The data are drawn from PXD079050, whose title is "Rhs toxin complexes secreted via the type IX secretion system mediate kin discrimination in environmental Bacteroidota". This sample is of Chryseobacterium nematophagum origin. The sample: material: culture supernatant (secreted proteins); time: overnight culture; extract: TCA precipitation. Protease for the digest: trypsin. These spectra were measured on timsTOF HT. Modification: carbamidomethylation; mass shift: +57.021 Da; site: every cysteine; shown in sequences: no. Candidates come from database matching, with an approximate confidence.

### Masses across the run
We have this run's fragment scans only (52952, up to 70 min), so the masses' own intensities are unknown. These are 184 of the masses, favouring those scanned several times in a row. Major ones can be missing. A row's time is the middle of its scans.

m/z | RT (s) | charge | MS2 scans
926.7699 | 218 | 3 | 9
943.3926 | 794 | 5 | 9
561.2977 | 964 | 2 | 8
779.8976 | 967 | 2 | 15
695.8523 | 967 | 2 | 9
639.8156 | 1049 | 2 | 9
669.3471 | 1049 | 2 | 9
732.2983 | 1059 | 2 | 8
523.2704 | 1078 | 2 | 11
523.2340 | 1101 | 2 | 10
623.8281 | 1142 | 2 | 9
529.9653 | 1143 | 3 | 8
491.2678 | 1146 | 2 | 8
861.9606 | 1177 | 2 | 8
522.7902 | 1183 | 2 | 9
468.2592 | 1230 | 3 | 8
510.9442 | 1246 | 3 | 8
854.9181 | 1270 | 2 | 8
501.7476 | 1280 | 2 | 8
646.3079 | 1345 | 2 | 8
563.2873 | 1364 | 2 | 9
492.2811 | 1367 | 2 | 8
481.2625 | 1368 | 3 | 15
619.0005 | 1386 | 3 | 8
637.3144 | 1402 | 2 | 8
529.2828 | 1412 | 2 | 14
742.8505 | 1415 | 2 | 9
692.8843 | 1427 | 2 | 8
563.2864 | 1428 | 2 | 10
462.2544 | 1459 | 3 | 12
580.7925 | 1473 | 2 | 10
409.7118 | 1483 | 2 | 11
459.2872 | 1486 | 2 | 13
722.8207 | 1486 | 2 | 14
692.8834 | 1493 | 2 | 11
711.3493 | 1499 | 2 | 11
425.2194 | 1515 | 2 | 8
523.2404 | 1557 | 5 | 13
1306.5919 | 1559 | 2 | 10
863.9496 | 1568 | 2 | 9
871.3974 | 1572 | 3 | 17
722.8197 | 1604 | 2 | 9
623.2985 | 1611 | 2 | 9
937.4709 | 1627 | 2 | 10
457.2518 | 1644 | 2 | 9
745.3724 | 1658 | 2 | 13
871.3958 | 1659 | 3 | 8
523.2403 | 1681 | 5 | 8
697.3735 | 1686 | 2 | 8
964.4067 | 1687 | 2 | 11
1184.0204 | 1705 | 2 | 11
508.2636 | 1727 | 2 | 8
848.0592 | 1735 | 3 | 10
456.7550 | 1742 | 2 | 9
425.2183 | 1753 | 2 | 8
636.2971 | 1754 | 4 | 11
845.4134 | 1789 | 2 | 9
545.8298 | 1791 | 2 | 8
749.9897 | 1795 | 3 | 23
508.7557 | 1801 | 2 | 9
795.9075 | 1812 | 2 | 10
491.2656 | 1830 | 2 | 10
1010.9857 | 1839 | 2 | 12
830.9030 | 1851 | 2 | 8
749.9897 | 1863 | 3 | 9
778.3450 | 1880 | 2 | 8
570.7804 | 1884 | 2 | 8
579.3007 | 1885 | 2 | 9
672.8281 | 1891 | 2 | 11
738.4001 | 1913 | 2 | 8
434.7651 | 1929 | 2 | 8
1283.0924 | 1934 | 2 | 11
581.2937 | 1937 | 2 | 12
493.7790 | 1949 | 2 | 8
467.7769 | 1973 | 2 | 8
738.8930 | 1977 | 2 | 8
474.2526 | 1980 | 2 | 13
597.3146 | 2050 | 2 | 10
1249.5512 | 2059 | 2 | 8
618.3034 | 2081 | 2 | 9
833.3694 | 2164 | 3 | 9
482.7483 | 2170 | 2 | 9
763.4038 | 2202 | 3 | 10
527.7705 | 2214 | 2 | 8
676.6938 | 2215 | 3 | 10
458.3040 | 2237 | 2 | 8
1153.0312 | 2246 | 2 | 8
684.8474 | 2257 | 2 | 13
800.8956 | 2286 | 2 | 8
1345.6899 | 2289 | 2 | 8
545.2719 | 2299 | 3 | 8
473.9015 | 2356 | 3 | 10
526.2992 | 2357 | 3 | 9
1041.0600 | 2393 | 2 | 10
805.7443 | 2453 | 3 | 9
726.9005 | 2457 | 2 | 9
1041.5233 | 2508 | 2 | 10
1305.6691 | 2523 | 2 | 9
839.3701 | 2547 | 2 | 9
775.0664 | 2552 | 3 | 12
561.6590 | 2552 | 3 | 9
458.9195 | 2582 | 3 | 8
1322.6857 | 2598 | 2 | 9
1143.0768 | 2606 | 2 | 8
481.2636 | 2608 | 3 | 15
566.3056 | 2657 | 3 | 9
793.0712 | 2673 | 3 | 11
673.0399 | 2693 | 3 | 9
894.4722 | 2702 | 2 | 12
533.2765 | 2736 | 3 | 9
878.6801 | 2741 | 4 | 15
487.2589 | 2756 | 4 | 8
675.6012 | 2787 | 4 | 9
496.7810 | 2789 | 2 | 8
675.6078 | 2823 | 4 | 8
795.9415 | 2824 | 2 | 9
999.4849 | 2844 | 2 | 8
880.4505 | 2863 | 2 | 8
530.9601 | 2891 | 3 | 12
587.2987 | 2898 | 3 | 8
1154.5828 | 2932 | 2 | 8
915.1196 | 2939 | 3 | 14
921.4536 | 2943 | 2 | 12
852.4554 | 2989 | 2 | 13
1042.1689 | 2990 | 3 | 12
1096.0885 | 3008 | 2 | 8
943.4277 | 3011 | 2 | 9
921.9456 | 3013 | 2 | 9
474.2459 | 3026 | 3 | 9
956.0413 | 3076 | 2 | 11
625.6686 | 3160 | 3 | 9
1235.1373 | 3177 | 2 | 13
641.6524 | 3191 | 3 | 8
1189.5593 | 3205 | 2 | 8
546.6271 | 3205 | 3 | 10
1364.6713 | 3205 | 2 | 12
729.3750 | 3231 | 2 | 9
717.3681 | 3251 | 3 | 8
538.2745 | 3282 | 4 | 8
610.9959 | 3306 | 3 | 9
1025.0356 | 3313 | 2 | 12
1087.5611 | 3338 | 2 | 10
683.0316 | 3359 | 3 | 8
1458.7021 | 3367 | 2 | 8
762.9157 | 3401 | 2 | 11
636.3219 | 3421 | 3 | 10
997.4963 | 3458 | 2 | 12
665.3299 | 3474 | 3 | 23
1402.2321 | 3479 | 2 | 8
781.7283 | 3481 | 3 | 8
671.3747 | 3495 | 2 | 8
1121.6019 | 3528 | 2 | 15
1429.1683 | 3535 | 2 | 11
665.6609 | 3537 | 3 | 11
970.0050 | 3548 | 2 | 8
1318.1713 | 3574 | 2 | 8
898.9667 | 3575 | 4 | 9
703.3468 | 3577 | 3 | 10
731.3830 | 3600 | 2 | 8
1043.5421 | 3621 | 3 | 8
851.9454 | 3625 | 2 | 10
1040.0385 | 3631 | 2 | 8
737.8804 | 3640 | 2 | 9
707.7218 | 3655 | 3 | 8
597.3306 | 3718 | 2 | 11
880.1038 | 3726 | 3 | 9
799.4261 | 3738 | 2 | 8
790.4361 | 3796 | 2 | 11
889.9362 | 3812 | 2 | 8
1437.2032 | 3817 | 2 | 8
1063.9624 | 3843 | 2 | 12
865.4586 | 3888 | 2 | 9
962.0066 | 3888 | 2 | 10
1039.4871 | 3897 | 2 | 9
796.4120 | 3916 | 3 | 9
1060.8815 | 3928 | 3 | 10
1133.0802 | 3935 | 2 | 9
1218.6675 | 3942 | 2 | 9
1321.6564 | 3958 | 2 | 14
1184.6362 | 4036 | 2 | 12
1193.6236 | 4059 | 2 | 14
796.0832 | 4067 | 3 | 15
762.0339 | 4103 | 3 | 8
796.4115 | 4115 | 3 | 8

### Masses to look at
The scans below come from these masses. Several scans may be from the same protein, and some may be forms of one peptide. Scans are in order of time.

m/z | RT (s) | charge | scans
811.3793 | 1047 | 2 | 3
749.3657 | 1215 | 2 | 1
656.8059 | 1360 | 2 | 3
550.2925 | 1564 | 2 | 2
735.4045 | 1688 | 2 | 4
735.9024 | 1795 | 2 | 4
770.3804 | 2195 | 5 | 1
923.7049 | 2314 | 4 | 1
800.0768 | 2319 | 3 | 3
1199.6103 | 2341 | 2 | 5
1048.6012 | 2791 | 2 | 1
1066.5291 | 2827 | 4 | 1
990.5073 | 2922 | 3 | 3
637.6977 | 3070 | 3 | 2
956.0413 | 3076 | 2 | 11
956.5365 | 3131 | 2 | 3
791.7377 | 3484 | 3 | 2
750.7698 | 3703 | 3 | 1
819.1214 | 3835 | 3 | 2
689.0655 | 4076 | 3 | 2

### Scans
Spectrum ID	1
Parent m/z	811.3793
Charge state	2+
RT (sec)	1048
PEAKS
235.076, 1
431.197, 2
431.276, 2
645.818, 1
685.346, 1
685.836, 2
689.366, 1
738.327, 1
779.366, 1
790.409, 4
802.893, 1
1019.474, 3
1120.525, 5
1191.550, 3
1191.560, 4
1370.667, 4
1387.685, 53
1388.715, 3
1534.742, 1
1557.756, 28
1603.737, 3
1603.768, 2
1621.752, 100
Suggested sequence: SM[Oxidation]PVATNDTEEGRAK
Match probability: 99%
Not ruled out: none close
Fragment annotation: 235.076 -> b2, 431.197 -> b4, 431.276 -> y4, 645.818 -> y12++, 685.346 -> y13-H2O++, 685.836 -> y13-NH3++, 689.366 -> y6, 738.327 -> b14++, 790.409 -> y7, 1019.474 -> y9, 1120.525 -> y10, 1191.560 -> y11, 1370.667 -> y13-NH3, 1387.685 -> y13, 1534.742 -> y14, 1621.752 -> parent

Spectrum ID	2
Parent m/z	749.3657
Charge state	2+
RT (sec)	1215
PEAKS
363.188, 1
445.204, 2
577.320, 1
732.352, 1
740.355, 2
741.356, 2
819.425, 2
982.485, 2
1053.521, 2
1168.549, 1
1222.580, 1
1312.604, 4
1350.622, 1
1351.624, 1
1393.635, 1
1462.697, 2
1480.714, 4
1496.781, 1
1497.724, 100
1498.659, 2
Suggested sequence: GKGSDAYNQTLSEK
Match probability: 90%
Not ruled out: none close
Fragment annotation: 363.188 -> y3, 445.204 -> b5, 577.320 -> y5, 740.355 -> parent-H2O++, 819.425 -> y7, 982.485 -> y8, 1053.521 -> y9, 1168.549 -> y10, 1222.580 -> b12, 1312.604 -> y12, 1351.624 -> b13, 1497.724 -> parent

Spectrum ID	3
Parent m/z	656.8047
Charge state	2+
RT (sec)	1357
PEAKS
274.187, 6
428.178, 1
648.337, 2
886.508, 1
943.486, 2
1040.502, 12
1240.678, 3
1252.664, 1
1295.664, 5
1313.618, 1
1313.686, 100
Suggested sequence: GSDAYNQTLSEK
Match probability: 60%
Not ruled out: another sequence or form 40%
Fragment annotation: nothing assigned

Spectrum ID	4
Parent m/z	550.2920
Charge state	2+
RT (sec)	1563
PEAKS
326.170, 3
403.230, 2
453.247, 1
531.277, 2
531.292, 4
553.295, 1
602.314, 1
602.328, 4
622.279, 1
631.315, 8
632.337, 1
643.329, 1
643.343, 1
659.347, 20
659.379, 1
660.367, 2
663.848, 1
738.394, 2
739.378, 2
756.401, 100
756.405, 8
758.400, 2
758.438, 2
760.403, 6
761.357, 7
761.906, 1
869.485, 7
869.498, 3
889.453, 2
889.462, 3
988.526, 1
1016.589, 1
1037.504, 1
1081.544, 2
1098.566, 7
Suggested sequence: ETLPGAQVER
Match probability: 99%
Not ruled out: none close
Fragment annotation: 326.170 -> b3-H2O, 403.230 -> y3, 453.247 -> int(PGAQV), 531.292 -> y4, 602.328 -> y5, 659.347 -> y6, 738.394 -> y7-H2O, 739.378 -> y7-NH3, 756.401 -> y7, 869.485 -> y8

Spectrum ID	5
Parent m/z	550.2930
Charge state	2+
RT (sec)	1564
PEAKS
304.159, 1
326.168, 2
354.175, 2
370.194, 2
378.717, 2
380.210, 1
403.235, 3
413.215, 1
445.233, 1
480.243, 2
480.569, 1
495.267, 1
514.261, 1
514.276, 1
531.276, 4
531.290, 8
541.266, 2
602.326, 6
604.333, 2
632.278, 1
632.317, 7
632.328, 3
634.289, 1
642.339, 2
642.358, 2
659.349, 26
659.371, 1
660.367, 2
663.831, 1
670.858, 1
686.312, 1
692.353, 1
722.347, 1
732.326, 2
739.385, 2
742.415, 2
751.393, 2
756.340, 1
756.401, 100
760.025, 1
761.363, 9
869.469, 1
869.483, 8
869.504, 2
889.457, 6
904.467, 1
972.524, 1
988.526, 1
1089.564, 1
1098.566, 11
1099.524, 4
The same precursor as scan 4 and at about the same time. Shared peaks include that scan's y3, y4, y5, y6, y7 and y8.
Suggested sequence: ETLPGAQVER
Match probability: 99%
Not ruled out: none close
Fragment annotation: 304.159 -> y2, 326.168 -> b3-H2O, 354.175 -> int(PGAQ), 370.194 -> y7-NH3++, 403.235 -> y3, 480.243 -> b5-H2O, 514.261 -> y4-NH3, 531.290 -> y4, 602.326 -> y5, 659.349 -> y6, 756.401 -> y7, 869.483 -> y8

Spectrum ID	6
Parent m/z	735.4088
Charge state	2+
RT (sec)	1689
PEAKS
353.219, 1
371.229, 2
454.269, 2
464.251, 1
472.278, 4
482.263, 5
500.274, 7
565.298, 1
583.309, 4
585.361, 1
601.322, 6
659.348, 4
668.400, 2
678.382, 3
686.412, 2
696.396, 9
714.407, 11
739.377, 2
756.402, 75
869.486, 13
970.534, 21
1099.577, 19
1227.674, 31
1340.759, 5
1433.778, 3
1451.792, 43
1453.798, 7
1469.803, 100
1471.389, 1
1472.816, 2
Compared with scan 5, the neutral mass is about 370.23 Da heavier. Shared peaks include scan 5's y6, y7 and y8.
Suggested sequence: EIKETLPGAQVER
Match probability: 99%
Not ruled out: none close
Fragment annotation: 353.219 -> b3-H2O, 371.229 -> b3, 472.278 -> a4, 482.263 -> b4-H2O, 500.274 -> b4, 583.309 -> b5-H2O, 601.322 -> b5, 659.348 -> y6, 686.412 -> a6, 696.396 -> b6-H2O, 714.407 -> b6, 739.377 -> y7-NH3, 756.402 -> y7, 869.486 -> y8, 970.534 -> y9, 1099.577 -> y10, 1227.674 -> y11, 1340.759 -> y12, 1469.803 -> parent

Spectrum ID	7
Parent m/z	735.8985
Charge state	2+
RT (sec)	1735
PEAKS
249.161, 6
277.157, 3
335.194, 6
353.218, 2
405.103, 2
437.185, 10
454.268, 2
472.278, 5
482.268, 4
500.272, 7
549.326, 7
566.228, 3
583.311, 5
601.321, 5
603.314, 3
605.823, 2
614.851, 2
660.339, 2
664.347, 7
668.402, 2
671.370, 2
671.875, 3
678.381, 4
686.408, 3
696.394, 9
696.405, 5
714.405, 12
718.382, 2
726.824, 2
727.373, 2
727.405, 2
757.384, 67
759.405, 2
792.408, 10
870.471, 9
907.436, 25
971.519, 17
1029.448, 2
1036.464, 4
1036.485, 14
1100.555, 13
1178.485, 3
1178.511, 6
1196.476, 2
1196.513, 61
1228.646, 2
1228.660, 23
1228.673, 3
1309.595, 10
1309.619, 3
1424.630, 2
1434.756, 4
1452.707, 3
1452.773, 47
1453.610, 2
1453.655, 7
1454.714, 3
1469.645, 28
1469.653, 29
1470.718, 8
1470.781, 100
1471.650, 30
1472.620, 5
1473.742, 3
Against scan 6, the neutral mass is about 0.98 Da heavier. The peaks in common include that scan's b4, b5 and b6. Moved by the same mass: that scan's y6 to 660.339, y7 to 757.384, y8 to 870.471, y9 to 971.519, y10 to 1100.555.
Suggested sequence: EIKETLPGAQ[Deamidated]VER
Match probability: 95%
Not ruled out: none close
Fragment annotation: 353.218 -> b3-H2O, 472.278 -> a4, 482.268 -> b4-H2O, 500.272 -> b4, 583.311 -> b5-H2O, 601.321 -> b5, 603.314 -> y5, 605.823 -> y11-H2O++, 660.339 -> y6, 671.370 -> y12++, 686.408 -> a6, 696.394 -> b6-H2O, 714.405 -> b6, 727.373 -> parent-NH3++, 757.384 -> y7, 870.471 -> y8, 971.519 -> y9, 1100.555 -> y10, 1228.660 -> y11, 1470.781 -> parent

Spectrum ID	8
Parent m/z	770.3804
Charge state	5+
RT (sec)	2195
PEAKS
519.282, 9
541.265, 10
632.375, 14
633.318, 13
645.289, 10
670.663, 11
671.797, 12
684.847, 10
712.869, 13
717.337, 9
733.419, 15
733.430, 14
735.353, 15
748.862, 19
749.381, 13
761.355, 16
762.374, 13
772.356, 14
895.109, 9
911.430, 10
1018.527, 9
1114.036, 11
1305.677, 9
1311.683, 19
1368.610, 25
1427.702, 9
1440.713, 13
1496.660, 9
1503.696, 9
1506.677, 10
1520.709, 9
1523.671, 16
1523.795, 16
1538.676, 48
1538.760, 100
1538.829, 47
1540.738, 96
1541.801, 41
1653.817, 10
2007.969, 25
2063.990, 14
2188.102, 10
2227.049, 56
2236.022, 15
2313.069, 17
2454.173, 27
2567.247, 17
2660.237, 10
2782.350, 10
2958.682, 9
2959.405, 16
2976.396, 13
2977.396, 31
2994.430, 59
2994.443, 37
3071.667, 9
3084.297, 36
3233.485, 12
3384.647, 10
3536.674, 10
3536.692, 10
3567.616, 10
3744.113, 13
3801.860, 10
Suggested sequence: LAQVLTNNPDTNINIYGHTDGKGSDAYNQTLSEKR
Match probability: 90%
Not ruled out: none close
Fragment annotation: 519.282 -> y4, 541.265 -> int(PDTNI), 632.375 -> y5, 733.419 -> y6, 1114.036 -> y20++, 1653.817 -> y15, 2063.990 -> y19, 2227.049 -> y20, 2454.173 -> y22, 2567.247 -> y23, 2782.350 -> y25, 2976.396 -> y27-H2O, 2977.396 -> y27-NH3, 2994.430 -> y27

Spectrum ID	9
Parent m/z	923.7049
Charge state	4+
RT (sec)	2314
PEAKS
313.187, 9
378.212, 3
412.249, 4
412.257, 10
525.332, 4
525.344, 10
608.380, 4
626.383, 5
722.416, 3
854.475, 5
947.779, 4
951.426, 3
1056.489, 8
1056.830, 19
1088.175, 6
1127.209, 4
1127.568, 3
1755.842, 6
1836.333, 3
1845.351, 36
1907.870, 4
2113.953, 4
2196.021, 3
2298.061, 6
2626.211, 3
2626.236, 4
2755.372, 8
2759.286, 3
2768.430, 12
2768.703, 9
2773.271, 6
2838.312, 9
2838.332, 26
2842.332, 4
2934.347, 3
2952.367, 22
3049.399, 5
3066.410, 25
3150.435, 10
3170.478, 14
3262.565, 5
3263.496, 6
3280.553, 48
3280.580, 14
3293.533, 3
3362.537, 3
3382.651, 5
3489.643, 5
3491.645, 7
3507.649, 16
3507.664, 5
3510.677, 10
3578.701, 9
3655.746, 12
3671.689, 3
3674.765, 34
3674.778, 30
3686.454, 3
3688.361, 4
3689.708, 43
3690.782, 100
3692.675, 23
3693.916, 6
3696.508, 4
Against scan 8, this peptide measures about 156.08 Da lighter. Shifted by that mass: scan 8's y22 to 2298.061 (y21 here), y25 to 2626.236 (y24 here), y27 to 2838.312 (y26 here).
Suggested sequence: LAQVLTNNPDTNINIYGHTDGKGSDAYNQTLSEK
Match probability: 90%
Not ruled out: none close
Fragment annotation: 313.187 -> b3, 412.257 -> b4, 525.344 -> b5, 608.380 -> b6-H2O, 626.383 -> b6, 722.416 -> b7-H2O, 854.475 -> b8, 1056.489 -> y29+++, 1056.830 -> y29+++ 13C, 1127.209 -> y31+++, 1907.870 -> y18, 2298.061 -> y21, 2626.236 -> y24, 2838.312 -> y26, 2934.347 -> y27-H2O, 2952.367 -> y27, 3049.399 -> y28-NH3, 3066.410 -> y28, 3150.435 -> y29-NH3, 3263.496 -> y30-NH3, 3280.553 -> y30, 3489.643 -> y32-H2O, 3507.664 -> y32, 3578.701 -> y33

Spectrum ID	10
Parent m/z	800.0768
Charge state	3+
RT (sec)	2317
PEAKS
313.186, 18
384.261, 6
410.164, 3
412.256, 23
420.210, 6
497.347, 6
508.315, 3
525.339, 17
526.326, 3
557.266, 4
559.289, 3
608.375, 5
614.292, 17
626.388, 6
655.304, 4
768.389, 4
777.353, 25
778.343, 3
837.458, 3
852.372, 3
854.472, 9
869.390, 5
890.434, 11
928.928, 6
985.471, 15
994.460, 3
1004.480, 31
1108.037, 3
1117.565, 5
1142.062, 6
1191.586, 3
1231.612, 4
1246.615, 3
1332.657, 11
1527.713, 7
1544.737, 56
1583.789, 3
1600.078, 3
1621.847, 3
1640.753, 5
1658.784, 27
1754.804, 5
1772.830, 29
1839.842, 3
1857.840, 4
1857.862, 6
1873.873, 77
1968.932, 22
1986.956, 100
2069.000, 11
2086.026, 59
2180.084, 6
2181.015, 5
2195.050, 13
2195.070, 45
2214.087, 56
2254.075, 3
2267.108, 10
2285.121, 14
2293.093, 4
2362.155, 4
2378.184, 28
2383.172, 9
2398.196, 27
Compared with scan 9, the neutral mass is about 1293.58 Da lighter. The peaks in common include that scan's b3, b4, b5, b6 and b8. Shifted by that mass: scan 9's y18 to 614.292 (y6 here), y21 to 1004.480 (y9 here), y24 to 1332.657 (y12 here), y26 to 1544.737 (y14 here), y27 to 1658.784 (y15 here).
Suggested sequence: LAQVLTNNPDTNINIYGHTDGK
Match probability: 99%
Not ruled out: none close
Fragment annotation: 313.186 -> b3, 384.261 -> a4, 412.256 -> b4, 420.210 -> y4, 497.347 -> a5, 508.315 -> b5-NH3, 525.339 -> b5, 557.266 -> y5, 559.289 -> y10++, 608.375 -> b6-H2O, 614.292 -> y6, 626.388 -> b6, 655.304 -> int(PDTNIN), 777.353 -> y7, 837.458 -> b8-NH3, 854.472 -> b8, 890.434 -> y8, 928.928 -> y17-NH3++, 985.471 -> y18-NH3++, 1004.480 -> y9, 1117.565 -> y10, 1231.612 -> y11, 1332.657 -> y12, 1527.713 -> y14-NH3, 1544.737 -> y14, 1621.847 -> b15, 1640.753 -> y15-H2O, 1658.784 -> y15, 1754.804 -> y16-H2O, 1772.830 -> y16, 1873.873 -> y17, 1968.932 -> y18-H2O, 1986.956 -> y18, 2069.000 -> y19-NH3, 2086.026 -> y19, 2195.070 -> b20, 2214.087 -> y20, 2267.108 -> y21-H2O, 2285.121 -> y21, 2398.196 -> parent

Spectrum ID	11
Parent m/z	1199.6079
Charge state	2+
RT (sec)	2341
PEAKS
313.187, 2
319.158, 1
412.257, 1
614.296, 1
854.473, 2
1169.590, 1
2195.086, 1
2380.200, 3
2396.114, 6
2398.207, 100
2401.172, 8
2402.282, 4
The same neutral mass as scan 10, in a different charge state and at about the same time. Recurring here: that scan's b3, b4, b8, b20 and y6.
Suggested sequence: LAQVLTNNPDTNINIYGHTDGK
Match probability: 90%
Not ruled out: none close
Fragment annotation: 313.187 -> b3, 319.158 -> y3, 412.257 -> b4, 614.296 -> y6, 854.473 -> b8, 2195.086 -> b20, 2398.207 -> parent

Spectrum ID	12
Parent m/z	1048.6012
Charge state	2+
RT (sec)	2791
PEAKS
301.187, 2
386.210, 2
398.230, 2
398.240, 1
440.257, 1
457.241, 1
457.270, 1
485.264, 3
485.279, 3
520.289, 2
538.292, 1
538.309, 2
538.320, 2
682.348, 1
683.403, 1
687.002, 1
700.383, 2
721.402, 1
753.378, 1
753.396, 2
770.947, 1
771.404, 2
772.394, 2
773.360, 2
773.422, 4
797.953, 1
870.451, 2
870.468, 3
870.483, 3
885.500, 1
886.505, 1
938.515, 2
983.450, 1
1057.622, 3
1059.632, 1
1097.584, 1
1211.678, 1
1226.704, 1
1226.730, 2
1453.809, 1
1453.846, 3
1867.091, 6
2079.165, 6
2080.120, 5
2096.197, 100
Suggested sequence: GTAVGVASGAVIGGILGNNVGKGK
Match probability: 90%
Not ruled out: none close
Fragment annotation: 386.210 -> b5, 485.279 -> b6, 538.292 -> b7-H2O, 682.348 -> b9-H2O, 753.396 -> b10-H2O, 770.947 -> y17++, 771.404 -> b10, 773.422 -> y8, 797.953 -> y18-NH3++, 870.468 -> b11, 886.505 -> y9, 938.515 -> b22-NH3++, 1097.584 -> b14, 1226.730 -> y13, 1453.846 -> y16, 1867.091 -> y21, 2096.197 -> parent

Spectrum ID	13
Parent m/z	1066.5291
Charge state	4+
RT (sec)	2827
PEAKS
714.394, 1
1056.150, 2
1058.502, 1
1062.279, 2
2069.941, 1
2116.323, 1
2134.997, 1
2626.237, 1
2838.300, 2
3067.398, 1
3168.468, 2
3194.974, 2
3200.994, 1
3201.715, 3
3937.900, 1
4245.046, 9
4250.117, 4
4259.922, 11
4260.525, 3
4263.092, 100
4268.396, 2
Suggested sequence: TNLDKLAQVLTNNPDTNINIYGHTDGKGSDAYNQTLSEK
Match probability: 60%
Not ruled out: another sequence or form 40%
Fragment annotation: 1062.279 -> parent-NH3++++, 2626.237 -> y24, 2838.300 -> y26, 4263.092 -> parent

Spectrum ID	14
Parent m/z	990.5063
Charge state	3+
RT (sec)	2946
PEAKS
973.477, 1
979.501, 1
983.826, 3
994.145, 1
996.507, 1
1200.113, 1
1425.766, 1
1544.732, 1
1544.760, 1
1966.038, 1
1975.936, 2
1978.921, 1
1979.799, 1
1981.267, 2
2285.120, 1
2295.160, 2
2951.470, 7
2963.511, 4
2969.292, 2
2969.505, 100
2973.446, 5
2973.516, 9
Compared with scan 10, the neutral mass is about 571.29 Da heavier. The peaks in common include that scan's y14 and y21. Moved by the same mass: scan 10's b8 to 1425.766 (b13 here).
Suggested sequence: TNLDKLAQVLTNNPDTNINIYGHTDGK
Match probability: 60%
Not ruled out: another sequence or form 40%
Fragment annotation: 1425.766 -> b13, 1544.732 -> y14, 1966.038 -> b18, 2285.120 -> y21, 2969.505 -> parent

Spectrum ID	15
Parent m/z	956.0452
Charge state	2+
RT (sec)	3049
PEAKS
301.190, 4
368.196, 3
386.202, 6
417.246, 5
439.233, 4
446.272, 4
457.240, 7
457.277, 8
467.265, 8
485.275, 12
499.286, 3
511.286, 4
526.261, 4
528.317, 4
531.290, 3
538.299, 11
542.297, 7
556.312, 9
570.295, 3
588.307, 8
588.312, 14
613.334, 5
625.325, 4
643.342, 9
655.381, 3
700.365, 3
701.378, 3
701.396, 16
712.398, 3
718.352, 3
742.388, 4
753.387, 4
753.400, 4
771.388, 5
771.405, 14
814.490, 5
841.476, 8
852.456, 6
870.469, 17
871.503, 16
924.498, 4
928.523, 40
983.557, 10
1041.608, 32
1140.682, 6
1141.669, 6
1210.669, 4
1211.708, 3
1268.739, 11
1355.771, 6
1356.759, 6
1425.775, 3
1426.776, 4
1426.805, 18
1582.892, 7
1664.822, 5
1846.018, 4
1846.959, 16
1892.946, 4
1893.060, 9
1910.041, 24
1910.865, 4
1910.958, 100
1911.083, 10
Against scan 12, the neutral mass is about 185.11 Da lighter. Recurring here: that scan's b5, b6, b10 and b11. Shifted by that mass: scan 12's y8 to 588.312 (y6 here), y9 to 701.396 (y7 here), y13 to 1041.608 (y11 here), y16 to 1268.739 (y14 here).
Suggested sequence: GTAVGVASGAVIGGILGNNVGK
Match probability: 99%
Not ruled out: none close
Fragment annotation: 368.196 -> b5-H2O, 386.202 -> b5, 417.246 -> y4, 457.277 -> a6, 467.265 -> b6-H2O, 485.275 -> b6, 528.317 -> a7, 531.290 -> y5, 538.299 -> b7-H2O, 556.312 -> b7, 588.312 -> y6, 625.325 -> b8-H2O, 643.342 -> b8, 700.365 -> b9, 701.396 -> y7, 753.387 -> b10-H2O, 771.405 -> b10, 814.490 -> y8, 841.476 -> y19++, 852.456 -> b11-H2O, 870.469 -> b11, 871.503 -> y9, 928.523 -> y10, 983.557 -> b12, 1041.608 -> y11, 1140.682 -> y12, 1210.669 -> b15, 1211.708 -> y13, 1268.739 -> y14, 1355.771 -> y15, 1426.805 -> y16, 1582.892 -> y18, 1911.083 -> parent

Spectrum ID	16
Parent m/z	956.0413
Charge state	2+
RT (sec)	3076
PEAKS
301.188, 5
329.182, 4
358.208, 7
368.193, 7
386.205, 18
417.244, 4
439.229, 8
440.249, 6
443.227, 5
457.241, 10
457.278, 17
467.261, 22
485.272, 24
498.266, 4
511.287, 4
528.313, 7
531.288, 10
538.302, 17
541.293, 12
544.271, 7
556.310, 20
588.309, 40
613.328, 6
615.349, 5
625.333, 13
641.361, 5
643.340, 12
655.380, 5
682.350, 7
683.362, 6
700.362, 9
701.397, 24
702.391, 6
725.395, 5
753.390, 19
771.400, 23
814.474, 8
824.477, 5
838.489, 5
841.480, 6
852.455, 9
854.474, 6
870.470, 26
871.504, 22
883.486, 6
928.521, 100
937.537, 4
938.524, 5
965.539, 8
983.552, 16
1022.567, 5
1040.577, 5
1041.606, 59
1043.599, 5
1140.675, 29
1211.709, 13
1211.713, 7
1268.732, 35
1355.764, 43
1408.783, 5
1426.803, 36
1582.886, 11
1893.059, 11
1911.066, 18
The same precursor as scan 15 and at about the same time. The peaks in common include that scan's y11, y12, y13, y14, y15, y16, y18 and y19++.
Suggested sequence: GTAVGVASGAVIGGILGNNVGK
Match probability: 99%
Not ruled out: none close
Fragment annotation: 301.188 -> a4, 329.182 -> b4, 358.208 -> a5, 368.193 -> b5-H2O, 386.205 -> b5, 417.244 -> y4, 457.278 -> a6, 467.261 -> b6-H2O, 485.272 -> b6, 528.313 -> a7, 531.288 -> y5, 538.302 -> b7-H2O, 556.310 -> b7, 588.309 -> y6, 615.349 -> a8, 625.333 -> b8-H2O, 643.340 -> b8, 682.350 -> b9-H2O, 700.362 -> b9, 701.397 -> y7, 753.390 -> b10-H2O, 771.400 -> b10, 814.474 -> y8, 841.480 -> y19++, 852.455 -> b11-H2O, 854.474 -> y9-NH3, 870.470 -> b11, 871.504 -> y9, 928.521 -> y10, 965.539 -> b12-H2O, 983.552 -> b12, 1022.567 -> b13-H2O, 1040.577 -> b13, 1041.606 -> y11, 1140.675 -> y12, 1211.709 -> y13, 1268.732 -> y14, 1355.764 -> y15, 1408.783 -> y16-H2O, 1426.803 -> y16, 1582.886 -> y18, 1911.066 -> parent

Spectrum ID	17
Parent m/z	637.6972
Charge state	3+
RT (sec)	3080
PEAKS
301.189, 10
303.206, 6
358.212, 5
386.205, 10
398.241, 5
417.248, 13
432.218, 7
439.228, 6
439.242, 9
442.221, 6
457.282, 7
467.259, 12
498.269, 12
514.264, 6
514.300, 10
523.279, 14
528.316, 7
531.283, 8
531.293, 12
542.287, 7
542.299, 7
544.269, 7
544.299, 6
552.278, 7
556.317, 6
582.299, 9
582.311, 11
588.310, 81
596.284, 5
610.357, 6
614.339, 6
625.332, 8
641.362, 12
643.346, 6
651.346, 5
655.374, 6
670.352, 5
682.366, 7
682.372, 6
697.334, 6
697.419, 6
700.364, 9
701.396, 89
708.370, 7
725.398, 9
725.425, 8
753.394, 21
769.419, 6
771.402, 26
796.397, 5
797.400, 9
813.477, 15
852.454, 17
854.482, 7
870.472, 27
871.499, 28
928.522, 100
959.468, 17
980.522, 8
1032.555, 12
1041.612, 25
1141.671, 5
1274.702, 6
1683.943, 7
Same neutral mass as scan 16, at another charge and at about the same time. The peaks in common include scan 16's b11, y4, y5, y6, y7, y9, y10 and y11.
Suggested sequence: GTAVGVASGAVIGGILGNNVGK
Match probability: 99%
Not ruled out: none close
Fragment annotation: 303.206 -> y3, 358.212 -> a5, 386.205 -> b5, 398.241 -> int(ILGN), 417.248 -> y4, 467.259 -> b6-H2O, 514.264 -> y5-NH3, 528.316 -> a7, 531.293 -> y5, 556.317 -> b7, 588.310 -> y6, 625.332 -> b8-H2O, 643.346 -> b8, 700.364 -> b9, 701.396 -> y7, 753.394 -> b10-H2O, 771.402 -> b10, 852.454 -> b11-H2O, 854.482 -> y9-NH3, 870.472 -> b11, 871.499 -> y9, 928.522 -> y10, 1041.612 -> y11

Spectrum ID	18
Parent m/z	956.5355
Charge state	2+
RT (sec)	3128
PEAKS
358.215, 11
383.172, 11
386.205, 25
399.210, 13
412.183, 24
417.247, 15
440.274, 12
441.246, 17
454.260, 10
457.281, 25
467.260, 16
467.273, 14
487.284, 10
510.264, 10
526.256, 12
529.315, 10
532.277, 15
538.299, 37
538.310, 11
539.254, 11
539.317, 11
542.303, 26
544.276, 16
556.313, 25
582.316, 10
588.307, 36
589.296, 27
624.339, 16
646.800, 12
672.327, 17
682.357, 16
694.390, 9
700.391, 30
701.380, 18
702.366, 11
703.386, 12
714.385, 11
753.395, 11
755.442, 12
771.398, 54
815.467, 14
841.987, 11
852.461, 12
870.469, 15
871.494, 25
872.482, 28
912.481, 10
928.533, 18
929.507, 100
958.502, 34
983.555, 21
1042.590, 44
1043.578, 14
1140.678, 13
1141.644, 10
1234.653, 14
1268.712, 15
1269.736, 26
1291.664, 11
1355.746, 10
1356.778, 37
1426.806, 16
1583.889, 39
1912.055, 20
Against scan 15, this peptide measures about 0.98 Da heavier. Recurring here: that scan's b5, b7, b10, b11, b12 and y4. Shifted by that mass: scan 15's y5 to 532.277, y6 to 589.296, y7 to 702.366, y8 to 815.467, y9 to 872.482.
Suggested sequence: GTAVGVASGAVIGGILGN[Deamidated]NVGK
Match probability: 90%
Not ruled out: GTAVGVASGAVIGGILGNN[Deamidated]VGK 5%
Positional isomers that this scan does not fully resolve.
Fragment annotation, assuming the first: 386.205 -> b5, 417.247 -> y4, 467.260 -> b6-H2O, 532.277 -> y5, 538.299 -> b7-H2O, 556.313 -> b7, 589.296 -> y6, 682.357 -> b9-H2O, 702.366 -> y7, 714.385 -> y16++, 753.395 -> b10-H2O, 771.398 -> b10, 815.467 -> y8, 841.987 -> y19++, 852.461 -> b11-H2O, 870.469 -> b11, 872.482 -> y9, 912.481 -> y10-NH3, 929.507 -> y10, 983.555 -> b12, 1042.590 -> y11, 1141.644 -> y12, 1269.736 -> y14, 1583.889 -> y18, 1912.055 -> parent

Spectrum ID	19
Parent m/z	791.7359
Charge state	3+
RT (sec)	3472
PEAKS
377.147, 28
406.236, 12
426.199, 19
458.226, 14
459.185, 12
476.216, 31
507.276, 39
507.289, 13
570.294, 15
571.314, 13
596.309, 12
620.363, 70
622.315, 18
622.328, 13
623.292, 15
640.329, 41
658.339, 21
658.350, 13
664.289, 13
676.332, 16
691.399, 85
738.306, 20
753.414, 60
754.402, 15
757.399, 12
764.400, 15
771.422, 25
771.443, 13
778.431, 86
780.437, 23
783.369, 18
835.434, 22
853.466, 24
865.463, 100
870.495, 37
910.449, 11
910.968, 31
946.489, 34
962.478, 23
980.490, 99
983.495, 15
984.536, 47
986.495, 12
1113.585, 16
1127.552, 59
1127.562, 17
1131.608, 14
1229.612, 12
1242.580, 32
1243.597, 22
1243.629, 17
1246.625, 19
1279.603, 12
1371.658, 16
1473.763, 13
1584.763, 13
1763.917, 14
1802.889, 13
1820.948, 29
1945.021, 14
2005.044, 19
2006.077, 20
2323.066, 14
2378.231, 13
Suggested sequence: ITLNESIVNFDFDSSALTSTAK
Match probability: 99%
Not ruled out: none close
Fragment annotation: 377.147 -> int(NFD), 406.236 -> y4, 458.226 -> int(TLNE), 476.216 -> int(VNFD), 507.276 -> y5, 571.314 -> b5, 620.363 -> y6, 640.329 -> b6-H2O, 658.339 -> b6, 691.399 -> y7, 753.414 -> b7-H2O, 754.402 -> b7-NH3, 771.422 -> b7, 778.431 -> y8, 853.466 -> b8-NH3, 865.463 -> y9, 870.495 -> b8, 962.478 -> y10-H2O, 980.490 -> y10, 984.536 -> b9, 1113.585 -> b10-H2O, 1127.562 -> y11, 1131.608 -> b10, 1229.612 -> b11-NH3, 1242.580 -> y12, 1246.625 -> b11, 1371.658 -> y13-H2O, 1584.763 -> y15-H2O, 1802.889 -> y17
Likely interfering peptide: AADLLAGPYRDVINAATMIGQSK [z=3] - 764.400 -> y7, 835.434 -> y8, 1763.917 -> y16, 2005.044 -> y19

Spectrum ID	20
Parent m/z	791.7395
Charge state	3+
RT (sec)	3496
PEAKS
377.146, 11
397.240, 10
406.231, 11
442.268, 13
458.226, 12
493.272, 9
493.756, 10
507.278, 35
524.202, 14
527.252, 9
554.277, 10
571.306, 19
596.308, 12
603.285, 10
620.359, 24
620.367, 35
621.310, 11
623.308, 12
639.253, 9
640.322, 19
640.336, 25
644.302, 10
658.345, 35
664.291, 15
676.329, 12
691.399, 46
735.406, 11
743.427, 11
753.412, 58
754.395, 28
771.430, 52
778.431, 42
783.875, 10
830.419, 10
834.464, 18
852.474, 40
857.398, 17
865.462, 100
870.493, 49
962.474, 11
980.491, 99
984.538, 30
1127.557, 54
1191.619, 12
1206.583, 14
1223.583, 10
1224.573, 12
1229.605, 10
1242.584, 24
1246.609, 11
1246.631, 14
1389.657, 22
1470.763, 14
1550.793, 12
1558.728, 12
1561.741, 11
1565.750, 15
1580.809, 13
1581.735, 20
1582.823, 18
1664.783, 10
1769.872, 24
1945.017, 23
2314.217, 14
The same precursor as scan 19 and at about the same time. Recurring here: scan 19's y5, y6, y7, y8, y9, y10, y11 and y12.
Suggested sequence: ITLNESIVNFDFDSSALTSTAK
Match probability: 99%
Not ruled out: none close
Fragment annotation: 377.146 -> int(NFD), 406.231 -> y4, 442.268 -> b4, 458.226 -> int(TLNE), 507.278 -> y5, 554.277 -> b5-NH3, 571.306 -> b5, 620.359 -> y6, 640.336 -> b6-H2O, 658.345 -> b6, 691.399 -> y7, 743.427 -> a7, 753.412 -> b7-H2O, 754.395 -> b7-NH3, 771.430 -> b7, 778.431 -> y8, 852.474 -> b8-H2O, 865.462 -> y9, 870.493 -> b8, 962.474 -> y10-H2O, 980.491 -> y10, 984.538 -> b9, 1127.557 -> y11, 1224.573 -> y12-H2O, 1229.605 -> b11-NH3, 1242.584 -> y12, 1246.631 -> b11, 1389.657 -> y13, 1664.783 -> b15-H2O

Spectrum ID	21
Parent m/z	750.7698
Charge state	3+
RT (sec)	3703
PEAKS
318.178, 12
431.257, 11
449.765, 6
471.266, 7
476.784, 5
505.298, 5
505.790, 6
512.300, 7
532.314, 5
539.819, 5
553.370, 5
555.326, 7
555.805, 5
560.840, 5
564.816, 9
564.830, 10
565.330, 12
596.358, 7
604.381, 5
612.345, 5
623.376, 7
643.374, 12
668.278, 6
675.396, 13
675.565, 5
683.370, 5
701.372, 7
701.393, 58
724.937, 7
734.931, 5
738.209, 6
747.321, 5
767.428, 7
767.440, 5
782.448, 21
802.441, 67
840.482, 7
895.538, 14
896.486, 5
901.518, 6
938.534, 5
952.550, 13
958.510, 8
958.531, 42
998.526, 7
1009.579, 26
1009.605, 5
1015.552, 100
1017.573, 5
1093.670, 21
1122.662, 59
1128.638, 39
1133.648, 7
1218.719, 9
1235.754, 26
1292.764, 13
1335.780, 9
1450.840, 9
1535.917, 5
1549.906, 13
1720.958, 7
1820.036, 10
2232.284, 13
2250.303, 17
Suggested sequence: GKNAALGAVLGGIIGGVTGNVIGNK
Match probability: 99%
Not ruled out: none close
Fragment annotation: 318.178 -> y3, 431.257 -> y4, 476.784 -> b11++, 505.298 -> b12++, 555.326 -> b6, 564.816 -> y12++, 612.345 -> b7, 675.396 -> b16++, 683.370 -> b8, 701.393 -> y7, 724.937 -> b17++, 734.931 -> y16++, 782.448 -> b9, 802.441 -> y8, 895.538 -> b10, 901.518 -> y9, 952.550 -> b11, 958.531 -> y10, 998.526 -> y11-NH3, 1009.579 -> b12, 1015.552 -> y11, 1122.662 -> b13, 1128.638 -> y12, 1218.719 -> b14-NH3, 1235.754 -> b14, 1292.764 -> b15, 1450.840 -> y16-H2O, 1549.906 -> b18, 1720.958 -> b20, 1820.036 -> b21, 2250.303 -> parent

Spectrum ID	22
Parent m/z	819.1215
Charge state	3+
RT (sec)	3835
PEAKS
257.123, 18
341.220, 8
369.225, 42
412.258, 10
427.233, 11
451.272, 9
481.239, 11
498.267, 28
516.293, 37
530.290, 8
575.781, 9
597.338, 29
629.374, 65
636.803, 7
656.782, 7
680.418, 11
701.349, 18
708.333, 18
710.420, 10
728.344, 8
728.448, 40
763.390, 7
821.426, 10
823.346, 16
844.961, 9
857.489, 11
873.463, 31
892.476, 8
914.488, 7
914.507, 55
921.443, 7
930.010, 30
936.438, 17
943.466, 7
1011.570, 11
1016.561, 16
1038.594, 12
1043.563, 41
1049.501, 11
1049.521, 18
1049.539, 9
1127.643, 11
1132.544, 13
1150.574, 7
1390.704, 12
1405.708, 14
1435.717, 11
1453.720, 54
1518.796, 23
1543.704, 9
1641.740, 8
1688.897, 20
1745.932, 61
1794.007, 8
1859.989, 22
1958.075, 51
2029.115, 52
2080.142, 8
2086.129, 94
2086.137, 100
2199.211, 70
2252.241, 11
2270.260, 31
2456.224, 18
Suggested sequence: NAALGAVLGGIIGGVTGNVIGNKM[Oxidation]DK
Match probability: 90%
Not ruled out: none close
Fragment annotation: 257.123 -> b3, 341.220 -> int(LGAV), 427.233 -> b5, 481.239 -> b6-NH3, 498.267 -> b6, 597.338 -> b7, 708.333 -> y6, 710.420 -> b8, 821.426 -> y7, 844.961 -> y17++, 873.463 -> y18++, 930.010 -> y19++, 1011.570 -> y22-CH4SO++, 1043.563 -> y22++, 1405.708 -> y14, 1518.796 -> y15, 1688.897 -> y17, 1745.932 -> y18, 1958.075 -> y20, 2029.115 -> y21, 2086.129 -> y22, 2199.211 -> y23, 2252.241 -> y24-H2O, 2270.260 -> y24

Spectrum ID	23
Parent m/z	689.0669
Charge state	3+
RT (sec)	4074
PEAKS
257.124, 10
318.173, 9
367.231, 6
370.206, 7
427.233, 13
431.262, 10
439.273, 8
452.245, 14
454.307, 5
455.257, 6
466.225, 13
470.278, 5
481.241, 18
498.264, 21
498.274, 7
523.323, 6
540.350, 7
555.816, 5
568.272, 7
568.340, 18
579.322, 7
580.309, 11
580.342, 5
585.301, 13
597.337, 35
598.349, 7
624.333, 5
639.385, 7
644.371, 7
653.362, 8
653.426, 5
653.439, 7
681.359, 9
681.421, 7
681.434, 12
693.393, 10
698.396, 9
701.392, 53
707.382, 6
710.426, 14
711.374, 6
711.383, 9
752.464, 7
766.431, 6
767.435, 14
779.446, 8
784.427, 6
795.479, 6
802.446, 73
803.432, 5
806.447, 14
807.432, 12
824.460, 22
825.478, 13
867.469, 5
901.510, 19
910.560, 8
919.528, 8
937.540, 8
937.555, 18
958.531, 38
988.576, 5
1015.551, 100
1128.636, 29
Relative to scan 21, the neutral mass is about 185.11 Da lighter. Shared peaks include scan 21's y3, y4, y7, y8, y9, y10, y11 and y12. Shifted by that mass: that scan's b7 to 427.233 (b5 here), b8 to 498.264 (b6 here), b9 to 597.337 (b7 here), b10 to 710.426 (b8 here), b11 to 767.435 (b9 here).
Suggested sequence: NAALGAVLGGIIGGVTGNVIGNK
Match probability: 99%
Not ruled out: none close
Fragment annotation: 257.124 -> b3, 318.173 -> y3, 370.206 -> b4, 427.233 -> b5, 431.262 -> y4, 481.241 -> b6-NH3, 498.264 -> b6, 555.816 -> y12-H2O++, 579.322 -> b7-H2O, 580.309 -> b7-NH3, 597.337 -> b7, 644.371 -> y6, 693.393 -> b8-NH3, 701.392 -> y7, 710.426 -> b8, 767.435 -> b9, 784.427 -> y8-H2O, 802.446 -> y8, 806.447 -> b10-H2O, 807.432 -> b10-NH3, 824.460 -> b10, 901.510 -> y9, 919.528 -> b11-H2O, 937.540 -> b11, 958.531 -> y10, 1015.551 -> y11, 1128.636 -> y12

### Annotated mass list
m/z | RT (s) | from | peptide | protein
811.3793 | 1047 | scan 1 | SM[Oxidation]PVATNDTEEGRAK | Glycine zipper 2TM domain-containing protein (A0A3M7LBG9)
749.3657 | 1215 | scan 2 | GKGSDAYNQTLSEK | Glycine zipper 2TM domain-containing protein (A0A3M7LBG9)
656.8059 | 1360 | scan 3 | GSDAYNQTLSEK (uncertain) | Glycine zipper 2TM domain-containing protein (A0A3M7LBG9), if the peptide is right
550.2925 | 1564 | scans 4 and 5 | ETLPGAQVER | Glycine zipper 2TM domain-containing protein (A0A3M7LBG9)
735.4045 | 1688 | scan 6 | EIKETLPGAQVER | Glycine zipper 2TM domain-containing protein (A0A3M7LBG9)
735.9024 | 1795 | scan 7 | EIKETLPGAQ[Deamidated]VER | Glycine zipper 2TM domain-containing protein (A0A3M7LBG9)
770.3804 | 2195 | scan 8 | LAQVLTNNPDTNINIYGHTDGKGSDAYNQTLSEKR | Glycine zipper 2TM domain-containing protein (A0A3M7LBG9)
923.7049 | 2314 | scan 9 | LAQVLTNNPDTNINIYGHTDGKGSDAYNQTLSEK | Glycine zipper 2TM domain-containing protein (A0A3M7LBG9)
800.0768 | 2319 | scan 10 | LAQVLTNNPDTNINIYGHTDGK | Glycine zipper 2TM domain-containing protein (A0A3M7LBG9)
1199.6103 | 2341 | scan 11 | LAQVLTNNPDTNINIYGHTDGK | Glycine zipper 2TM domain-containing protein (A0A3M7LBG9)
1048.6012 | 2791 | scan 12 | GTAVGVASGAVIGGILGNNVGKGK | Glycine zipper 2TM domain-containing protein (A0A3M7LBG9)
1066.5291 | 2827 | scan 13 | TNLDKLAQVLTNNPDTNINIYGHTDGKGSDAYNQTLSEK (uncertain) | Glycine zipper 2TM domain-containing protein (A0A3M7LBG9), if the peptide is right
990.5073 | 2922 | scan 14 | TNLDKLAQVLTNNPDTNINIYGHTDGK (uncertain) | Glycine zipper 2TM domain-containing protein (A0A3M7LBG9), if the peptide is right
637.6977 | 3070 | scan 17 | GTAVGVASGAVIGGILGNNVGK | Glycine zipper 2TM domain-containing protein (A0A3M7LBG9)
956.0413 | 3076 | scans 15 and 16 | GTAVGVASGAVIGGILGNNVGK | Glycine zipper 2TM domain-containing protein (A0A3M7LBG9)
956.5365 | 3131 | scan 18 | GTAVGVASGAVIGGILGN[Deamidated]NVGK (site uncertain) | Glycine zipper 2TM domain-containing protein (A0A3M7LBG9)
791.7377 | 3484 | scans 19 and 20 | ITLNESIVNFDFDSSALTSTAK | Glycine zipper 2TM domain-containing protein (A0A3M7LBG9)
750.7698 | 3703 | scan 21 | GKNAALGAVLGGIIGGVTGNVIGNK | Glycine zipper 2TM domain-containing protein (A0A3M7LBG9)
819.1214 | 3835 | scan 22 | NAALGAVLGGIIGGVTGNVIGNKM[Oxidation]DK | Glycine zipper 2TM domain-containing protein (A0A3M7LBG9)
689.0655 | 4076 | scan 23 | NAALGAVLGGIIGGVTGNVIGNK | Glycine zipper 2TM domain-containing protein (A0A3M7LBG9)

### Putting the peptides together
- Scans 1, 2, 4, 5, 6, 7, 8, 9, 10, 11, 12, 15, 16, 17, 18, 19, 20, 21, 22 and 23: 13 peptides of Glycine zipper 2TM domain-containing protein (D1631_14620, A0A3M7LBG9). These scans cover residues 34-83, 87-99, 106-127, 133-167 and 193-207 of its 230 residues. Scans 3, 13 and 14 may belong here too.